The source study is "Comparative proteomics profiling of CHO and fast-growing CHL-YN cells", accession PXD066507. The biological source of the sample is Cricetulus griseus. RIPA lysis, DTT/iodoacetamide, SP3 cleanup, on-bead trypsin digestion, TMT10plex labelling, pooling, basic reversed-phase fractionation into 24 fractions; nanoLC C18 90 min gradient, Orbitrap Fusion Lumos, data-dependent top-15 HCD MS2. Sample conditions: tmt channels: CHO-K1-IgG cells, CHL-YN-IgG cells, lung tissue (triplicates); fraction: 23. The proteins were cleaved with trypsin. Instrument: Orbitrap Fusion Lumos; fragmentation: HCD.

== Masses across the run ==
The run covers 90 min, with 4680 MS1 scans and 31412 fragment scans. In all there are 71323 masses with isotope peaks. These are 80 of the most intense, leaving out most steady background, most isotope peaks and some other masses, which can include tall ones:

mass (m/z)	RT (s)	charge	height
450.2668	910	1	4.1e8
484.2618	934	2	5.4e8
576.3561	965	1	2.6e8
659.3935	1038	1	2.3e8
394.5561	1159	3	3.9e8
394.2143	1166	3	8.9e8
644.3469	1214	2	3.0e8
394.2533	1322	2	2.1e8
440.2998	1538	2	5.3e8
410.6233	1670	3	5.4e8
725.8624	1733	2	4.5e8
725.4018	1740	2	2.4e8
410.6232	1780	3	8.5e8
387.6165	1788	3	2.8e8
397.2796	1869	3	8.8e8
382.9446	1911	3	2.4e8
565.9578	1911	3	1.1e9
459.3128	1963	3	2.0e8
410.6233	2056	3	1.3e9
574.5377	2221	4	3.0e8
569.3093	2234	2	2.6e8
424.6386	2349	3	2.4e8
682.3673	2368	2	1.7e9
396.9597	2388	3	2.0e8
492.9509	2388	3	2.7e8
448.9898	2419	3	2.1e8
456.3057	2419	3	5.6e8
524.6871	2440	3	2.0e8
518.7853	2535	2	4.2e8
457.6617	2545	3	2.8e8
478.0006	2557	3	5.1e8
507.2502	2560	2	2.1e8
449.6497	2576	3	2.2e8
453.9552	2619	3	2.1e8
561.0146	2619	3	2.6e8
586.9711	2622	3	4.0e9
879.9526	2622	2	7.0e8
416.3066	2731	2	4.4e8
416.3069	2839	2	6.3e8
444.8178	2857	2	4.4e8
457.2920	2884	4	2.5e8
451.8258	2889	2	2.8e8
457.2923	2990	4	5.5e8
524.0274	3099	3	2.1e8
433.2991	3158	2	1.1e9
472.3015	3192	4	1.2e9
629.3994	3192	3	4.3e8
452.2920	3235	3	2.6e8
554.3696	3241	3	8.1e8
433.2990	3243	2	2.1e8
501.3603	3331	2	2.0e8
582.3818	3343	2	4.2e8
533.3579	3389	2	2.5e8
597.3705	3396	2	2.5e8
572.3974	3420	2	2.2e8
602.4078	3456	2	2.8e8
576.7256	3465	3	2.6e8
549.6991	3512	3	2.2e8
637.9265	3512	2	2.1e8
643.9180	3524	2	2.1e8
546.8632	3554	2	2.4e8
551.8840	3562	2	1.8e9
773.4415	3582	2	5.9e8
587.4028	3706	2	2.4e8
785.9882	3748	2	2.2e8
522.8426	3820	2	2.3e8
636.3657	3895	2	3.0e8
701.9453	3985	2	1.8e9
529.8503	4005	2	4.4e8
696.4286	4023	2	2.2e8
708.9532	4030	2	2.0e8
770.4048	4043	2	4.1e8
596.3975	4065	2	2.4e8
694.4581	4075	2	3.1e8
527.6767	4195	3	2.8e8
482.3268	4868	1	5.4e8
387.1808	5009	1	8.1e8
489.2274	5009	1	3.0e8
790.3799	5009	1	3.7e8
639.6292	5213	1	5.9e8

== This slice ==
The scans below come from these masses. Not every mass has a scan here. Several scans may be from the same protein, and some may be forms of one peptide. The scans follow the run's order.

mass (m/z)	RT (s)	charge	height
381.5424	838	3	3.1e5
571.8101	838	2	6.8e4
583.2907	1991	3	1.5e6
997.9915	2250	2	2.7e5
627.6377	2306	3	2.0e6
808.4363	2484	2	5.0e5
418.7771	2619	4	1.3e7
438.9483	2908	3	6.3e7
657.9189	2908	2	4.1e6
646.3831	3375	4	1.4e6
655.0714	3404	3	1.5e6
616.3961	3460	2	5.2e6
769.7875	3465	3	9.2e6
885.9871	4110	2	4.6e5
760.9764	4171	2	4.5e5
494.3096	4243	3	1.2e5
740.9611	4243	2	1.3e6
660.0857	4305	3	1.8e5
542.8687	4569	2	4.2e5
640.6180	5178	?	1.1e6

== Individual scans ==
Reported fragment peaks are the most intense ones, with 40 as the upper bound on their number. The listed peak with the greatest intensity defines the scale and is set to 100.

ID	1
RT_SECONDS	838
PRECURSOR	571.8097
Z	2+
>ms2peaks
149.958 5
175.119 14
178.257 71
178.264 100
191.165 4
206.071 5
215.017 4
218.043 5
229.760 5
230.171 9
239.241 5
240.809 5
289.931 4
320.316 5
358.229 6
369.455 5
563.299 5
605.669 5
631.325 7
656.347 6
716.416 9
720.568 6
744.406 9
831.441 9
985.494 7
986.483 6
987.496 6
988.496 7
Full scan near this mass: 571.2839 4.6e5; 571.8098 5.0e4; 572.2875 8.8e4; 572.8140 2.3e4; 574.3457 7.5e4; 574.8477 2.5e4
Candidate sequences:
1) [TMT6plex]-QESGISHR (confidence 99%)
Source protein: Regulator of nonsense transcripts 3B isoform X2 (Upf3b, A0A9J7GLF2)
Fragment ions:
175.119 → y1
744.406 → b5
716.416 → a5
230.171 → intact tag
831.441 → b6
631.325 → b4
656.347 → y6
358.229 → b1
563.299 → prec-NH3(2+)

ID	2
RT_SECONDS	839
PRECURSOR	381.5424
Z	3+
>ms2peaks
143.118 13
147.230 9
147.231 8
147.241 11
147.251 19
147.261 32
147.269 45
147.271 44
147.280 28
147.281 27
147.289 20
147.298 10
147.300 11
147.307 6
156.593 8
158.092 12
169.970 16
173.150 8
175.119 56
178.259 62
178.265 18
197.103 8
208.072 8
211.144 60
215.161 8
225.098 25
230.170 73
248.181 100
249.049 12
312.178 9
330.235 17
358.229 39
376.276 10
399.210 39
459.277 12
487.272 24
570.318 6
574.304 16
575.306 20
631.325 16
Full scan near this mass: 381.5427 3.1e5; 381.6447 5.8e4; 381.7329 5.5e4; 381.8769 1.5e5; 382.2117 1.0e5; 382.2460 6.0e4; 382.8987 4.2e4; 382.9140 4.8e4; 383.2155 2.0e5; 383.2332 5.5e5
Same neutral mass as scan 1, at another charge and at about the same time. The peaks in common include scan 1's b1, b4 and y1.
Candidate sequences:
1) [TMT6plex]-QESGISHR (confidence 99%)
Source protein: Regulator of nonsense transcripts 3B isoform X2 (Upf3b, A0A9J7GLF2)
Fragment ions:
230.170 → intact tag
175.119 → y1
358.229 → b1
399.210 → y3
487.272 → b2
330.235 → a1
574.304 → b3
631.325 → b4
158.092 → y1-NH3
459.277 → a2
312.178 → y2
156.593 → y2(2+)

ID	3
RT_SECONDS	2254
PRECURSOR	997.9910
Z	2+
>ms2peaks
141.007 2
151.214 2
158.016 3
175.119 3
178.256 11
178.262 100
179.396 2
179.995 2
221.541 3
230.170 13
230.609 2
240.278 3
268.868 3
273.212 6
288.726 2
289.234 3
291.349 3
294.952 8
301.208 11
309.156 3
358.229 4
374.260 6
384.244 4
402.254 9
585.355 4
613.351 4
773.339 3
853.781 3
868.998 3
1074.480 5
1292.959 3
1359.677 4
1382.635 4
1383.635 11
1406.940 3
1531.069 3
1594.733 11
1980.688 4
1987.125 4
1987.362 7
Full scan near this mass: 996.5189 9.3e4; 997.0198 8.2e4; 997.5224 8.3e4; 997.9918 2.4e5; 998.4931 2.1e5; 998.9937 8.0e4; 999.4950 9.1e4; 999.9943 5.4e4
Candidate sequences:
1) [TMT6plex]-ATPNPPNPSGQC[Carbamidomethyl]PIC[Carbamidomethyl]R (confidence 85%)
2) anything else (confidence 15%)
Source protein: Large ribosomal subunit protein mL66 (LOC113832540, A0A9J7EYW3)
Fragment ions:
230.170 → intact tag
301.208 → b1
402.254 → b2
374.260 → a2
273.212 → a1
1074.480 → y9
1382.635 → y12
613.351 → b4
585.355 → a4
384.244 → b2-H2O
175.119 → y1

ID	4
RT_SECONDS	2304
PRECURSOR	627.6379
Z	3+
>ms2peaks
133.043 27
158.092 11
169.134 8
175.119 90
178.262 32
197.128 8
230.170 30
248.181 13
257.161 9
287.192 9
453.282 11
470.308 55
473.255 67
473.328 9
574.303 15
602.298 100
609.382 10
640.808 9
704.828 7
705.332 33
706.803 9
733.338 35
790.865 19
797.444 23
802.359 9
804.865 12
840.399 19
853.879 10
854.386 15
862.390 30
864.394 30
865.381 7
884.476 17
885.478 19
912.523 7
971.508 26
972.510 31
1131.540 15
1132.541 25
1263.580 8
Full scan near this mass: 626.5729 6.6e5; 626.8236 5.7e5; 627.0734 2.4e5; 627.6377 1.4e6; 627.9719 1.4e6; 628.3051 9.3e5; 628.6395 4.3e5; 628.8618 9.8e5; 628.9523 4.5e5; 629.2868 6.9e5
Candidate sequences:
1) [TMT6plex]-GADEMC[Carbamidomethyl]SSGMRPVVR (confidence 90%)
Source protein: Dual E2 ubiquitin-conjugating enzyme/E3 ubiquitin-protein ligase BIRC6 (Birc6, A0A9J7GBH6)
Fragment ions:
602.298 → b4
175.119 → y1
473.255 → b3
470.308 → y4
733.338 → b5
972.510 → y9-NH3 isotope
230.170 → intact tag
133.043 → imm C(cam)
971.508 → y9-NH3
797.444 → y7-NH3
885.478 → y8-NH3 isotope
884.476 → y8-NH3
1131.540 → y10-NH3
574.303 → a4
158.092 → y1-NH3
453.282 → y4-NH3
609.382 → y5-NH3
257.161 → y2-NH3
287.192 → b1
169.134 → int PV-CO
197.128 → int PV
704.828 → y12(2+)

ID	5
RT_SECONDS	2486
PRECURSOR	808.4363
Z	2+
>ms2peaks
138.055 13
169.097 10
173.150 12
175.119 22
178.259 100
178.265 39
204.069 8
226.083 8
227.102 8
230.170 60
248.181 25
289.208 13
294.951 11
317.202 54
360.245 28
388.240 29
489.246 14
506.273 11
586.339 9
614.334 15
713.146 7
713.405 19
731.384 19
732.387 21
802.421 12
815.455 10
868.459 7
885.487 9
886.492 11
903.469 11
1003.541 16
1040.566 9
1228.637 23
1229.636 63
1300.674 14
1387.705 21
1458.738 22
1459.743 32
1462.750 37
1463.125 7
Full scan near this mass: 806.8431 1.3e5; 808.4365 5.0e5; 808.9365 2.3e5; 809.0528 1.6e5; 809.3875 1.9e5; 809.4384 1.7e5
Candidate sequences:
1) [TMT6plex]-SAPEVTAPGAPAYR (confidence 99%)
Source protein: Unconventional myosin-Va (Myo5a, A0A8C2M936)
Fragment ions:
230.170 → intact tag
317.202 → b1
388.240 → b2
360.245 → a2
1228.637 → y12
175.119 → y1
731.384 → y7
713.405 → b5
614.334 → b4
489.246 → y4-NH3
289.208 → a1
802.421 → y8
903.469 → y9
506.273 → y4
586.339 → a4
885.487 → b7

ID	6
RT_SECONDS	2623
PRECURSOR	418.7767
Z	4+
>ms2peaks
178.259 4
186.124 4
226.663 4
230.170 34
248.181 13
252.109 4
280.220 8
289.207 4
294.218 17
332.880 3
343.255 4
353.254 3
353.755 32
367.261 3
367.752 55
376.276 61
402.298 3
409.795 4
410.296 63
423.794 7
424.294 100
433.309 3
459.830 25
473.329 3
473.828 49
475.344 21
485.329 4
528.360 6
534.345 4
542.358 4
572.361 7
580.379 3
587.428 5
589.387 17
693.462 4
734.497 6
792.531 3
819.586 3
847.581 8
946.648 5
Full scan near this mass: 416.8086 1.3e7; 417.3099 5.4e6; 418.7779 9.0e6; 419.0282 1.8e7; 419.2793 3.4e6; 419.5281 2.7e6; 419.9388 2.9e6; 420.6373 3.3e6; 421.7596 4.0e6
Candidate sequences:
1) [TMT6plex]-K[TMT6plex]FLVHNVK[TMT6plex] (confidence 99%)
Source protein: 60S ribosomal protein L32 (Rpl32, A0A3L7H9B1)
Fragment ions:
424.294 → b3(2+)
376.276 → y1
367.752 → b2(2+)
473.828 → b4(2+)
230.170 → intact tag
475.344 → y2
589.387 → y3
294.218 → b1(2+)
847.581 → b3
572.361 → y3-NH3
734.497 → b2
946.648 → b4
587.428 → b1
252.109 → int HN
542.358 → b5(2+)
819.586 → a3

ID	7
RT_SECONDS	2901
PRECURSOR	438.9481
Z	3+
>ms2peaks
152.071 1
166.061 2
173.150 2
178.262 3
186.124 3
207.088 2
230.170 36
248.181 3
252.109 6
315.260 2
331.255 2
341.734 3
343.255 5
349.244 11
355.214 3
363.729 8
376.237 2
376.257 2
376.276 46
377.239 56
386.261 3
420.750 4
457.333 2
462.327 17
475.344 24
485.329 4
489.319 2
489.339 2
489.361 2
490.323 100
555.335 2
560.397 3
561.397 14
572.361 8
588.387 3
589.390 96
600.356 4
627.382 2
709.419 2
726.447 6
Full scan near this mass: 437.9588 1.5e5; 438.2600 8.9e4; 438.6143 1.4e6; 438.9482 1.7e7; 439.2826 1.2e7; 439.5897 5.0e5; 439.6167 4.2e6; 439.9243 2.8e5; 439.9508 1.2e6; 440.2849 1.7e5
Compared with scan 6, this peptide measures about 357.26 Da lighter. The peaks in common include scan 6's y1 and y2. Moved by the same mass, divided by the ion's charge: scan 6's b2 to 377.239 (b1 here), b3 to 490.323 (b2 here), b4 to 589.390 (b3 here), b5(2+) to 363.729 (b4(2+) here).
Candidate sequences:
1) [TMT6plex]-FLVHNVK[TMT6plex] (confidence 99%)
Source protein: 60S ribosomal protein L32 (Rpl32, A0A3L7H9B1)
Fragment ions:
490.323 → b2
589.390 → b3
377.239 → b1
376.276 → y1
230.170 → intact tag
475.344 → y2
462.327 → a2
561.397 → a3
349.244 → a1
363.729 → b4(2+)
572.361 → y3-NH3
726.447 → b4
252.109 → int HN
420.750 → b5(2+)
355.214 → y4-NH3(2+)
709.419 → y4-NH3
457.333 → y2-H2O

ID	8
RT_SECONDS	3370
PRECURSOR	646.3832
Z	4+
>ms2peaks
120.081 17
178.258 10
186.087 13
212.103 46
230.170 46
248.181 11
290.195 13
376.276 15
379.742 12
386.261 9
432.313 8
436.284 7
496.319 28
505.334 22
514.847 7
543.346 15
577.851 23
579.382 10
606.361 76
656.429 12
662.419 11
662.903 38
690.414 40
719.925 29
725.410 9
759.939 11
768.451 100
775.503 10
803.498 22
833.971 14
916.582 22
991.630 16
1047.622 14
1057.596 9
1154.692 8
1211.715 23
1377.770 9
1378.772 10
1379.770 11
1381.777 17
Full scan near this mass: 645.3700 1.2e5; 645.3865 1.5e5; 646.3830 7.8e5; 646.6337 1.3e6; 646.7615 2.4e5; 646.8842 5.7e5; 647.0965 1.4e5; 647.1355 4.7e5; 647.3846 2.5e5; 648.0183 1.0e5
Candidate sequences:
1) FK[TMT6plex]GQILMPNIGYGSNK[TMT6plex]K[TMT6plex] (confidence 99%)
Source protein: 60S ribosomal protein L32 (Rpl32, A0A3L7H9B1)
Fragment ions:
768.451 → y10(2+)
606.361 → y7(2+)
212.103 → int PN
230.170 → intact tag
690.414 → b4
662.903 → y8(2+)
719.925 → y9(2+)
496.319 → y5(2+)
577.851 → y6(2+)
1211.715 → y7
916.582 → b6
803.498 → b5
505.334 → b2
120.081 → imm F
991.630 → y5
543.346 → int K[TMT6plex]GQ
376.276 → y1
833.971 → y11(2+)
1047.622 → b7
186.087 → int GQ
656.429 → int K[TMT6plex]GQI
662.419 → a4
759.939 → y10-NH3(2+)
775.503 → a5
1154.692 → y6

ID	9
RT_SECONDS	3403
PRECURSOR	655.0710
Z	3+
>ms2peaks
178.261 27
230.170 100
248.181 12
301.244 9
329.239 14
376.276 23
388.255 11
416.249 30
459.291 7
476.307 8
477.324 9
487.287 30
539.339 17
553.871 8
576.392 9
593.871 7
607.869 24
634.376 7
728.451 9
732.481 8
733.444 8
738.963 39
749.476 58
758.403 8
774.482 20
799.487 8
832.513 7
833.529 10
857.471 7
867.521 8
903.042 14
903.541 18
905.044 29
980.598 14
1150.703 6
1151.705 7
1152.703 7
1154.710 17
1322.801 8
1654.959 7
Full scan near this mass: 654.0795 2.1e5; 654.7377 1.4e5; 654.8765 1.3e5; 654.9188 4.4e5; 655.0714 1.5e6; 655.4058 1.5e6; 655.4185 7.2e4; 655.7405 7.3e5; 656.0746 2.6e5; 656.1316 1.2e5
Candidate sequences:
1) [TMT6plex]-WAPSSVK[TMT6plex]PIYK[TMT6plex] (confidence 99%)
Source protein: Large ribosomal subunit protein mL66 (LOC113832540, A0A9J7EYW3)
Fragment ions:
230.170 → intact tag
749.476 → y4
738.963 → y9(2+)
487.287 → b2
416.249 → b1
607.869 → b7(2+)
376.276 → y1
774.482 → y10(2+)
539.339 → y2
388.255 → a1
728.451 → int PSSVK[TMT6plex]
553.871 → y5(2+)
758.403 → b5
857.471 → b6
459.291 → a2
Likely also present: [TMT6plex]-VFTGVVTK[TMT6plex], 2+, precursor 654.92. Ions: b2 476.307, y2 477.324, y3 576.392, b4 634.376, y5 732.481, b5 733.444, b6 832.513, y6 833.529, y7 980.598

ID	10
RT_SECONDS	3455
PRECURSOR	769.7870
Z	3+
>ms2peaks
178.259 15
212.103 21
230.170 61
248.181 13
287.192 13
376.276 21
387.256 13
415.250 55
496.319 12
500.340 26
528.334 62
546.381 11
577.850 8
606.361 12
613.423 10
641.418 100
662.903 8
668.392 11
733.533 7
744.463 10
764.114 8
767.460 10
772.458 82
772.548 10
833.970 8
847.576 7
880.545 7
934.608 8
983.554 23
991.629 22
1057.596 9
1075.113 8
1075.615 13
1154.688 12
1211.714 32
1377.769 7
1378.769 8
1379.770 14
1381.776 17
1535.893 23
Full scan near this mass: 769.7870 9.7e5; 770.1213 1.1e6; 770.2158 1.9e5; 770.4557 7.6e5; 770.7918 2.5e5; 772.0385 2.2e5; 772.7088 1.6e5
Against scan 8, this peptide measures about 275.16 Da lighter. Shared peaks include scan 8's y5, y5(2+), y6, y6(2+), y7, y7(2+), y8(2+) and y11(2+). Shifted by that mass: scan 8's b4 to 415.250 (b2 here), b5 to 528.334 (b3 here), b6 to 641.418 (b4 here), b7 to 772.458 (b5 here).
Candidate sequences:
1) [TMT6plex]-GQILMPNIGYGSNK[TMT6plex]K[TMT6plex] (confidence 99%)
Source protein: 60S ribosomal protein L32 (Rpl32, A0A3L7H9B1)
Fragment ions:
641.418 → b4
772.458 → b5
528.334 → b3
230.170 → intact tag
415.250 → b2
1211.714 → y7
500.340 → a3
1535.893 → y10
983.554 → b7
991.629 → y5
212.103 → int PN
376.276 → y1
387.256 → a2
287.192 → b1
606.361 → y7(2+)
1154.688 → y6
496.319 → y5(2+)
613.423 → a4
744.463 → a5
764.114 → prec-NH3(3+)
833.970 → y11(2+)
934.608 → y4
662.903 → y8(2+)
577.850 → y6(2+)
847.576 → y3
733.533 → y2

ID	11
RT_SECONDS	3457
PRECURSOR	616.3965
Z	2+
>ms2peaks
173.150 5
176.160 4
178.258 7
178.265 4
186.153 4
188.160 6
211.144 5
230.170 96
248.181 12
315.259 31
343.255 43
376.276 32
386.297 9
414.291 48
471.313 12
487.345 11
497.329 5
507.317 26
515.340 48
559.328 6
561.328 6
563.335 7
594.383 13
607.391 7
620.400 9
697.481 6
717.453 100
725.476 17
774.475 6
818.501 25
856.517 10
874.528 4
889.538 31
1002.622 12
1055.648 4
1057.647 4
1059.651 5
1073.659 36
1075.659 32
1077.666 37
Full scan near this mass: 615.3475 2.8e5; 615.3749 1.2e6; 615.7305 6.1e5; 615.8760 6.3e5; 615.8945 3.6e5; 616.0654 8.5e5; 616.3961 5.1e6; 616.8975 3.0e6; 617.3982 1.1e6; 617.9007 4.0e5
Candidate sequences:
1) [TMT6plex]-LATPLMK[TMT6plex] (confidence 99%)
Source protein: Delta-1-pyrroline-5-carboxylate synthase (Aldh18a1, G3HXX8)
Fragment ions:
717.453 → y4
230.170 → intact tag
414.291 → b2
515.340 → b3
343.255 → b1
376.276 → y1
315.259 → a1
889.538 → y6
507.317 → y2
818.501 → y5
725.476 → b5
594.383 → b4-H2O
487.345 → a3
856.517 → b6
620.400 → y3
386.297 → a2
607.391 → prec-H2O(2+)
697.481 → a5
211.144 → int PL
497.329 → b3-H2O

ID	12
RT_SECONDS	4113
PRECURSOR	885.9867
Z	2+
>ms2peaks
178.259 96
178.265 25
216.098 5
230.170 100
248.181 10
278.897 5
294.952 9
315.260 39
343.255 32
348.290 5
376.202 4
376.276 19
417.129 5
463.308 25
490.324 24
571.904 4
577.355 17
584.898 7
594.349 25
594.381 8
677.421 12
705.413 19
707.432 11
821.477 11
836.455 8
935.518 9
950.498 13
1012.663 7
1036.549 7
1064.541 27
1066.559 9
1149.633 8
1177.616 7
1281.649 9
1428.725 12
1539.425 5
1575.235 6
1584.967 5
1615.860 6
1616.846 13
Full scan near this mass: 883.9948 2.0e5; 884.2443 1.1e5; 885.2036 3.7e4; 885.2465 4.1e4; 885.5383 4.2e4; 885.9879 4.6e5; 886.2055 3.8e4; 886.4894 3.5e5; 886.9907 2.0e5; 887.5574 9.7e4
Candidate sequences:
1) [TMT6plex]-IFSQMNNIMSK[TMT6plex] (confidence 99%)
Source protein: Dual E2 ubiquitin-conjugating enzyme/E3 ubiquitin-protein ligase BIRC6 (Birc6, A0A9J7GBH6)
Fragment ions:
230.170 → intact tag
315.260 → a1
343.255 → b1
1064.541 → b7
594.349 → y3
463.308 → y2
490.324 → b2
376.276 → y1
705.413 → b4
577.355 → b3
950.498 → b6
677.421 → a4
1428.725 → y10
707.432 → y4
821.477 → y5
935.518 → y6
1281.649 → y9
1066.559 → y7
836.455 → b5
1149.633 → a8
1177.616 → b8
1036.549 → a7
216.098 → int SQ

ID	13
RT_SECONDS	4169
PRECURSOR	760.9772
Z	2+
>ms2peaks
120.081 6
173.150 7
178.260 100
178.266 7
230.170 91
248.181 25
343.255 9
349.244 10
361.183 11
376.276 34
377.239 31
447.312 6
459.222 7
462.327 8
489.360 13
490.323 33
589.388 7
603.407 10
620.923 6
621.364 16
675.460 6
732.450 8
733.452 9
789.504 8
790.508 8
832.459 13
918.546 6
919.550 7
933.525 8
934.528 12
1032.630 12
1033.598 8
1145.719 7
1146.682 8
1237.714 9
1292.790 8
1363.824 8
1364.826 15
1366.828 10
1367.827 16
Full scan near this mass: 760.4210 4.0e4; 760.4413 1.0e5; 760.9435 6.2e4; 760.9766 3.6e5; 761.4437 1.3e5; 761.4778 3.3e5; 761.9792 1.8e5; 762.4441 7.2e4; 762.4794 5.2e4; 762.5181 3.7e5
Candidate sequences:
1) [TMT6plex]-FLLENSVLK[TMT6plex] (confidence 99%)
Source protein: Geranylgeranyl transferase type-2 subunit alpha (Rabggta, G3HDD1)
Fragment ions:
230.170 → intact tag
376.276 → y1
490.323 → b2
377.239 → b1
489.360 → y2
603.407 → b3
349.244 → a1
933.525 → b6
790.508 → y5 isotope
789.504 → y5
732.450 → b4
462.327 → a2
675.460 → y4
918.546 → y6
120.081 → imm F
Likely also present: [TMT6plex]-LFMPNLVPPK[TMT6plex]IPDGER, 3+, precursor 761.11. Ions: y3 361.183, b3 621.364, b5 832.459, y9 1237.714

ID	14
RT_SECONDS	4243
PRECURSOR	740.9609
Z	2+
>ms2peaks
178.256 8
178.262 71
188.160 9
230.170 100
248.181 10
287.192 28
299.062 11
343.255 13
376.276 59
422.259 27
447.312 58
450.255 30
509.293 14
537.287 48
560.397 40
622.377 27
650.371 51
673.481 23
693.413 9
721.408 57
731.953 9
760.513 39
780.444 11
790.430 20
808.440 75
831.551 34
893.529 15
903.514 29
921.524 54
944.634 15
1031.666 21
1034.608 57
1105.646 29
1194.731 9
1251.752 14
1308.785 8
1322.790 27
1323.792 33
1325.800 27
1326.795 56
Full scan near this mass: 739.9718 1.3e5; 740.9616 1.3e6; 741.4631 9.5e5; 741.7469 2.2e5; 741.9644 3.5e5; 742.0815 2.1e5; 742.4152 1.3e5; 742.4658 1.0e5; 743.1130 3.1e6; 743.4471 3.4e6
Candidate sequences:
1) [TMT6plex]-GYSLASLLAK[TMT6plex] (confidence 99%)
Source protein: Dual E2 ubiquitin-conjugating enzyme/E3 ubiquitin-protein ligase BIRC6 (Birc6, A0A9J7GBH6)
Fragment ions:
230.170 → intact tag
808.440 → b6
376.276 → y1
447.312 → y2
1034.608 → b8
721.408 → b5
921.524 → b7
650.371 → b4
537.287 → b3
560.397 → y3
760.513 → y5
831.551 → y6
450.255 → b2
1105.646 → b9
903.514 → b7-H2O
287.192 → b1
422.259 → a2
622.377 → a4
673.481 → y4
1031.666 → y8
790.430 → b6-H2O
944.634 → y7
893.529 → a7
509.293 → a3
780.444 → a6
693.413 → a5
731.953 → prec-H2O(2+)
1194.731 → y9

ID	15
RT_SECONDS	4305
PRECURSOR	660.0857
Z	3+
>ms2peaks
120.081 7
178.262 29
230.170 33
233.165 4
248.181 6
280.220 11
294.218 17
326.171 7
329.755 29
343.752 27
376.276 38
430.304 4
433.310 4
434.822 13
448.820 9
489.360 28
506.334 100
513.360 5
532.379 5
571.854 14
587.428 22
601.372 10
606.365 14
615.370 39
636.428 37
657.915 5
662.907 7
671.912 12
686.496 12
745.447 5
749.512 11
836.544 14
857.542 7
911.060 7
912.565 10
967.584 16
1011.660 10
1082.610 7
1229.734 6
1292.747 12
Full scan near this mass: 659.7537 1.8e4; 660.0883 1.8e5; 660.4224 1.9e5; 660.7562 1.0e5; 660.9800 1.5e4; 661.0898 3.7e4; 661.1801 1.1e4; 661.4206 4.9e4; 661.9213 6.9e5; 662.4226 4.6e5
Candidate sequences:
1) [TMT6plex]-K[TMT6plex]VPLDMSLFLK[TMT6plex] (confidence 99%)
Source protein: Unconventional myosin-Va (Myo5a, A0A8C2M936)
Fragment ions:
506.334 → b5(2+)
615.370 → b7(2+)
376.276 → y1
636.428 → y3
230.170 → intact tag
489.360 → y2
343.752 → b2(2+)
587.428 → b1
294.218 → b1(2+)
967.584 → y6
571.854 → b6(2+)
836.544 → y5
606.365 → b7-H2O(2+)
671.912 → b8(2+)
686.496 → b2
1292.747 → y9
749.512 → y4
1011.660 → b5
448.820 → b4(2+)
120.081 → imm F
326.171 → int PLD
1082.610 → y7
662.907 → b8-H2O(2+)
1229.734 → b7
745.447 → b9(2+)

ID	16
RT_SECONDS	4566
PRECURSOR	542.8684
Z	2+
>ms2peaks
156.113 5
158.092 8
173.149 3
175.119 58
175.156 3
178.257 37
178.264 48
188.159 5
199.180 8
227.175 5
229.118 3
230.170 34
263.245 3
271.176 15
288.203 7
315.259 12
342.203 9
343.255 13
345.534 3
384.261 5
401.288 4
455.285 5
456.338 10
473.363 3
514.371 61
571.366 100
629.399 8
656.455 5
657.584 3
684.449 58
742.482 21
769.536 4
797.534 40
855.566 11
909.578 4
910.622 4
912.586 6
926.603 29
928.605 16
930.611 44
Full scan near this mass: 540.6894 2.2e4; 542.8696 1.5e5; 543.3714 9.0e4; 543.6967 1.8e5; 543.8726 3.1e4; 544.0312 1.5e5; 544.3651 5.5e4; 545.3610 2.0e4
Candidate sequences:
1) [TMT6plex]-LIDILLR (confidence 75%)
2) [TMT6plex]-LLDILLR (confidence 15%)
Mass alone cannot separate the I and L versions.
Source protein: Dual E2 ubiquitin-conjugating enzyme/E3 ubiquitin-protein ligase BIRC6 (Birc6, A0A9J7GBH6)
Fragment ions for the leading candidate:
571.366 → b3
514.371 → y4
175.119 → y1
684.449 → b4
797.534 → b5
230.170 → intact tag
742.482 → y6
271.176 → y2-NH3
343.255 → b1
315.259 → a1
456.338 → b2
342.203 → int IDI
158.092 → y1-NH3
199.180 → int IL-CO
629.399 → y5
288.203 → y2
227.175 → int IL
384.261 → y3-NH3
656.455 → a4
455.285 → int IDIL
910.622 → b6
769.536 → a5
401.288 → y3
229.118 → int ID

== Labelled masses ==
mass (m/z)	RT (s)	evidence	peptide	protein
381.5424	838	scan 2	[TMT6plex]-QESGISHR	Upf3b
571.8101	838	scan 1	[TMT6plex]-QESGISHR	Upf3b
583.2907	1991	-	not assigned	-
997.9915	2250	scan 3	[TMT6plex]-ATPNPPNPSGQC[Carbamidomethyl]PIC[Carbamidomethyl]R	Large ribosomal subunit protein mL66 (A0A9J7EYW3)
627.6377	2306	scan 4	[TMT6plex]-GADEMC[Carbamidomethyl]SSGMRPVVR	Birc6
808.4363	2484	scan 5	[TMT6plex]-SAPEVTAPGAPAYR	Myo5a
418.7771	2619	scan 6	[TMT6plex]-K[TMT6plex]FLVHNVK[TMT6plex]	Rpl32
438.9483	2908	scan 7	[TMT6plex]-FLVHNVK[TMT6plex]	Rpl32
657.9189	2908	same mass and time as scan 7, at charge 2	[TMT6plex]-FLVHNVK[TMT6plex]	Rpl32
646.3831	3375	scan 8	FK[TMT6plex]GQILMPNIGYGSNK[TMT6plex]K[TMT6plex]	Rpl32
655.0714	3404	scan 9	[TMT6plex]-WAPSSVK[TMT6plex]PIYK[TMT6plex]	Large ribosomal subunit protein mL66 (A0A9J7EYW3)
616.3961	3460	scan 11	[TMT6plex]-LATPLMK[TMT6plex]	Aldh18a1
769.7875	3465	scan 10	[TMT6plex]-GQILMPNIGYGSNK[TMT6plex]K[TMT6plex]	Rpl32
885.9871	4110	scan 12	[TMT6plex]-IFSQMNNIMSK[TMT6plex]	Birc6
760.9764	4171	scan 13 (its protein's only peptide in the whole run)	[TMT6plex]-FLLENSVLK[TMT6plex]	Rabggta (rests on one peptide)
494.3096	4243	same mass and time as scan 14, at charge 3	[TMT6plex]-GYSLASLLAK[TMT6plex]	Birc6
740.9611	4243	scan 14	[TMT6plex]-GYSLASLLAK[TMT6plex]	Birc6
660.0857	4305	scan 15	[TMT6plex]-K[TMT6plex]VPLDMSLFLK[TMT6plex]	Myo5a
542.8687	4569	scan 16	[TMT6plex]-LIDILLR (I or L uncertain)	Birc6
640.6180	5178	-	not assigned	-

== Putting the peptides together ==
- Scans 3 and 9: 2 peptides of Large ribosomal subunit protein mL66 (LOC113832540, A0A9J7EYW3). These scans cover residues 59-74 and 154-164 of its 196 residues.
- Scans 4, 12, 14 and 16: 4 peptides of Dual E2 ubiquitin-conjugating enzyme/E3 ubiquitin-protein ligase BIRC6 (Birc6, A0A9J7GBH6). These scans cover residues 656-666, 1242-1256, 1267-1276 and 3410-3416 of its 4879 residues.
- Scans 5 and 15: 2 peptides of Unconventional myosin-Va (Myo5a, A0A8C2M936). These scans cover residues 1147-1157 and 1233-1246 of its 1877 residues.
- Scans 6, 7, 8 and 10: 4 peptides of 60S ribosomal protein L32 (Rpl32, A0A3L7H9B1). These scans cover residues 49-65 and 76-83 of its 135 residues.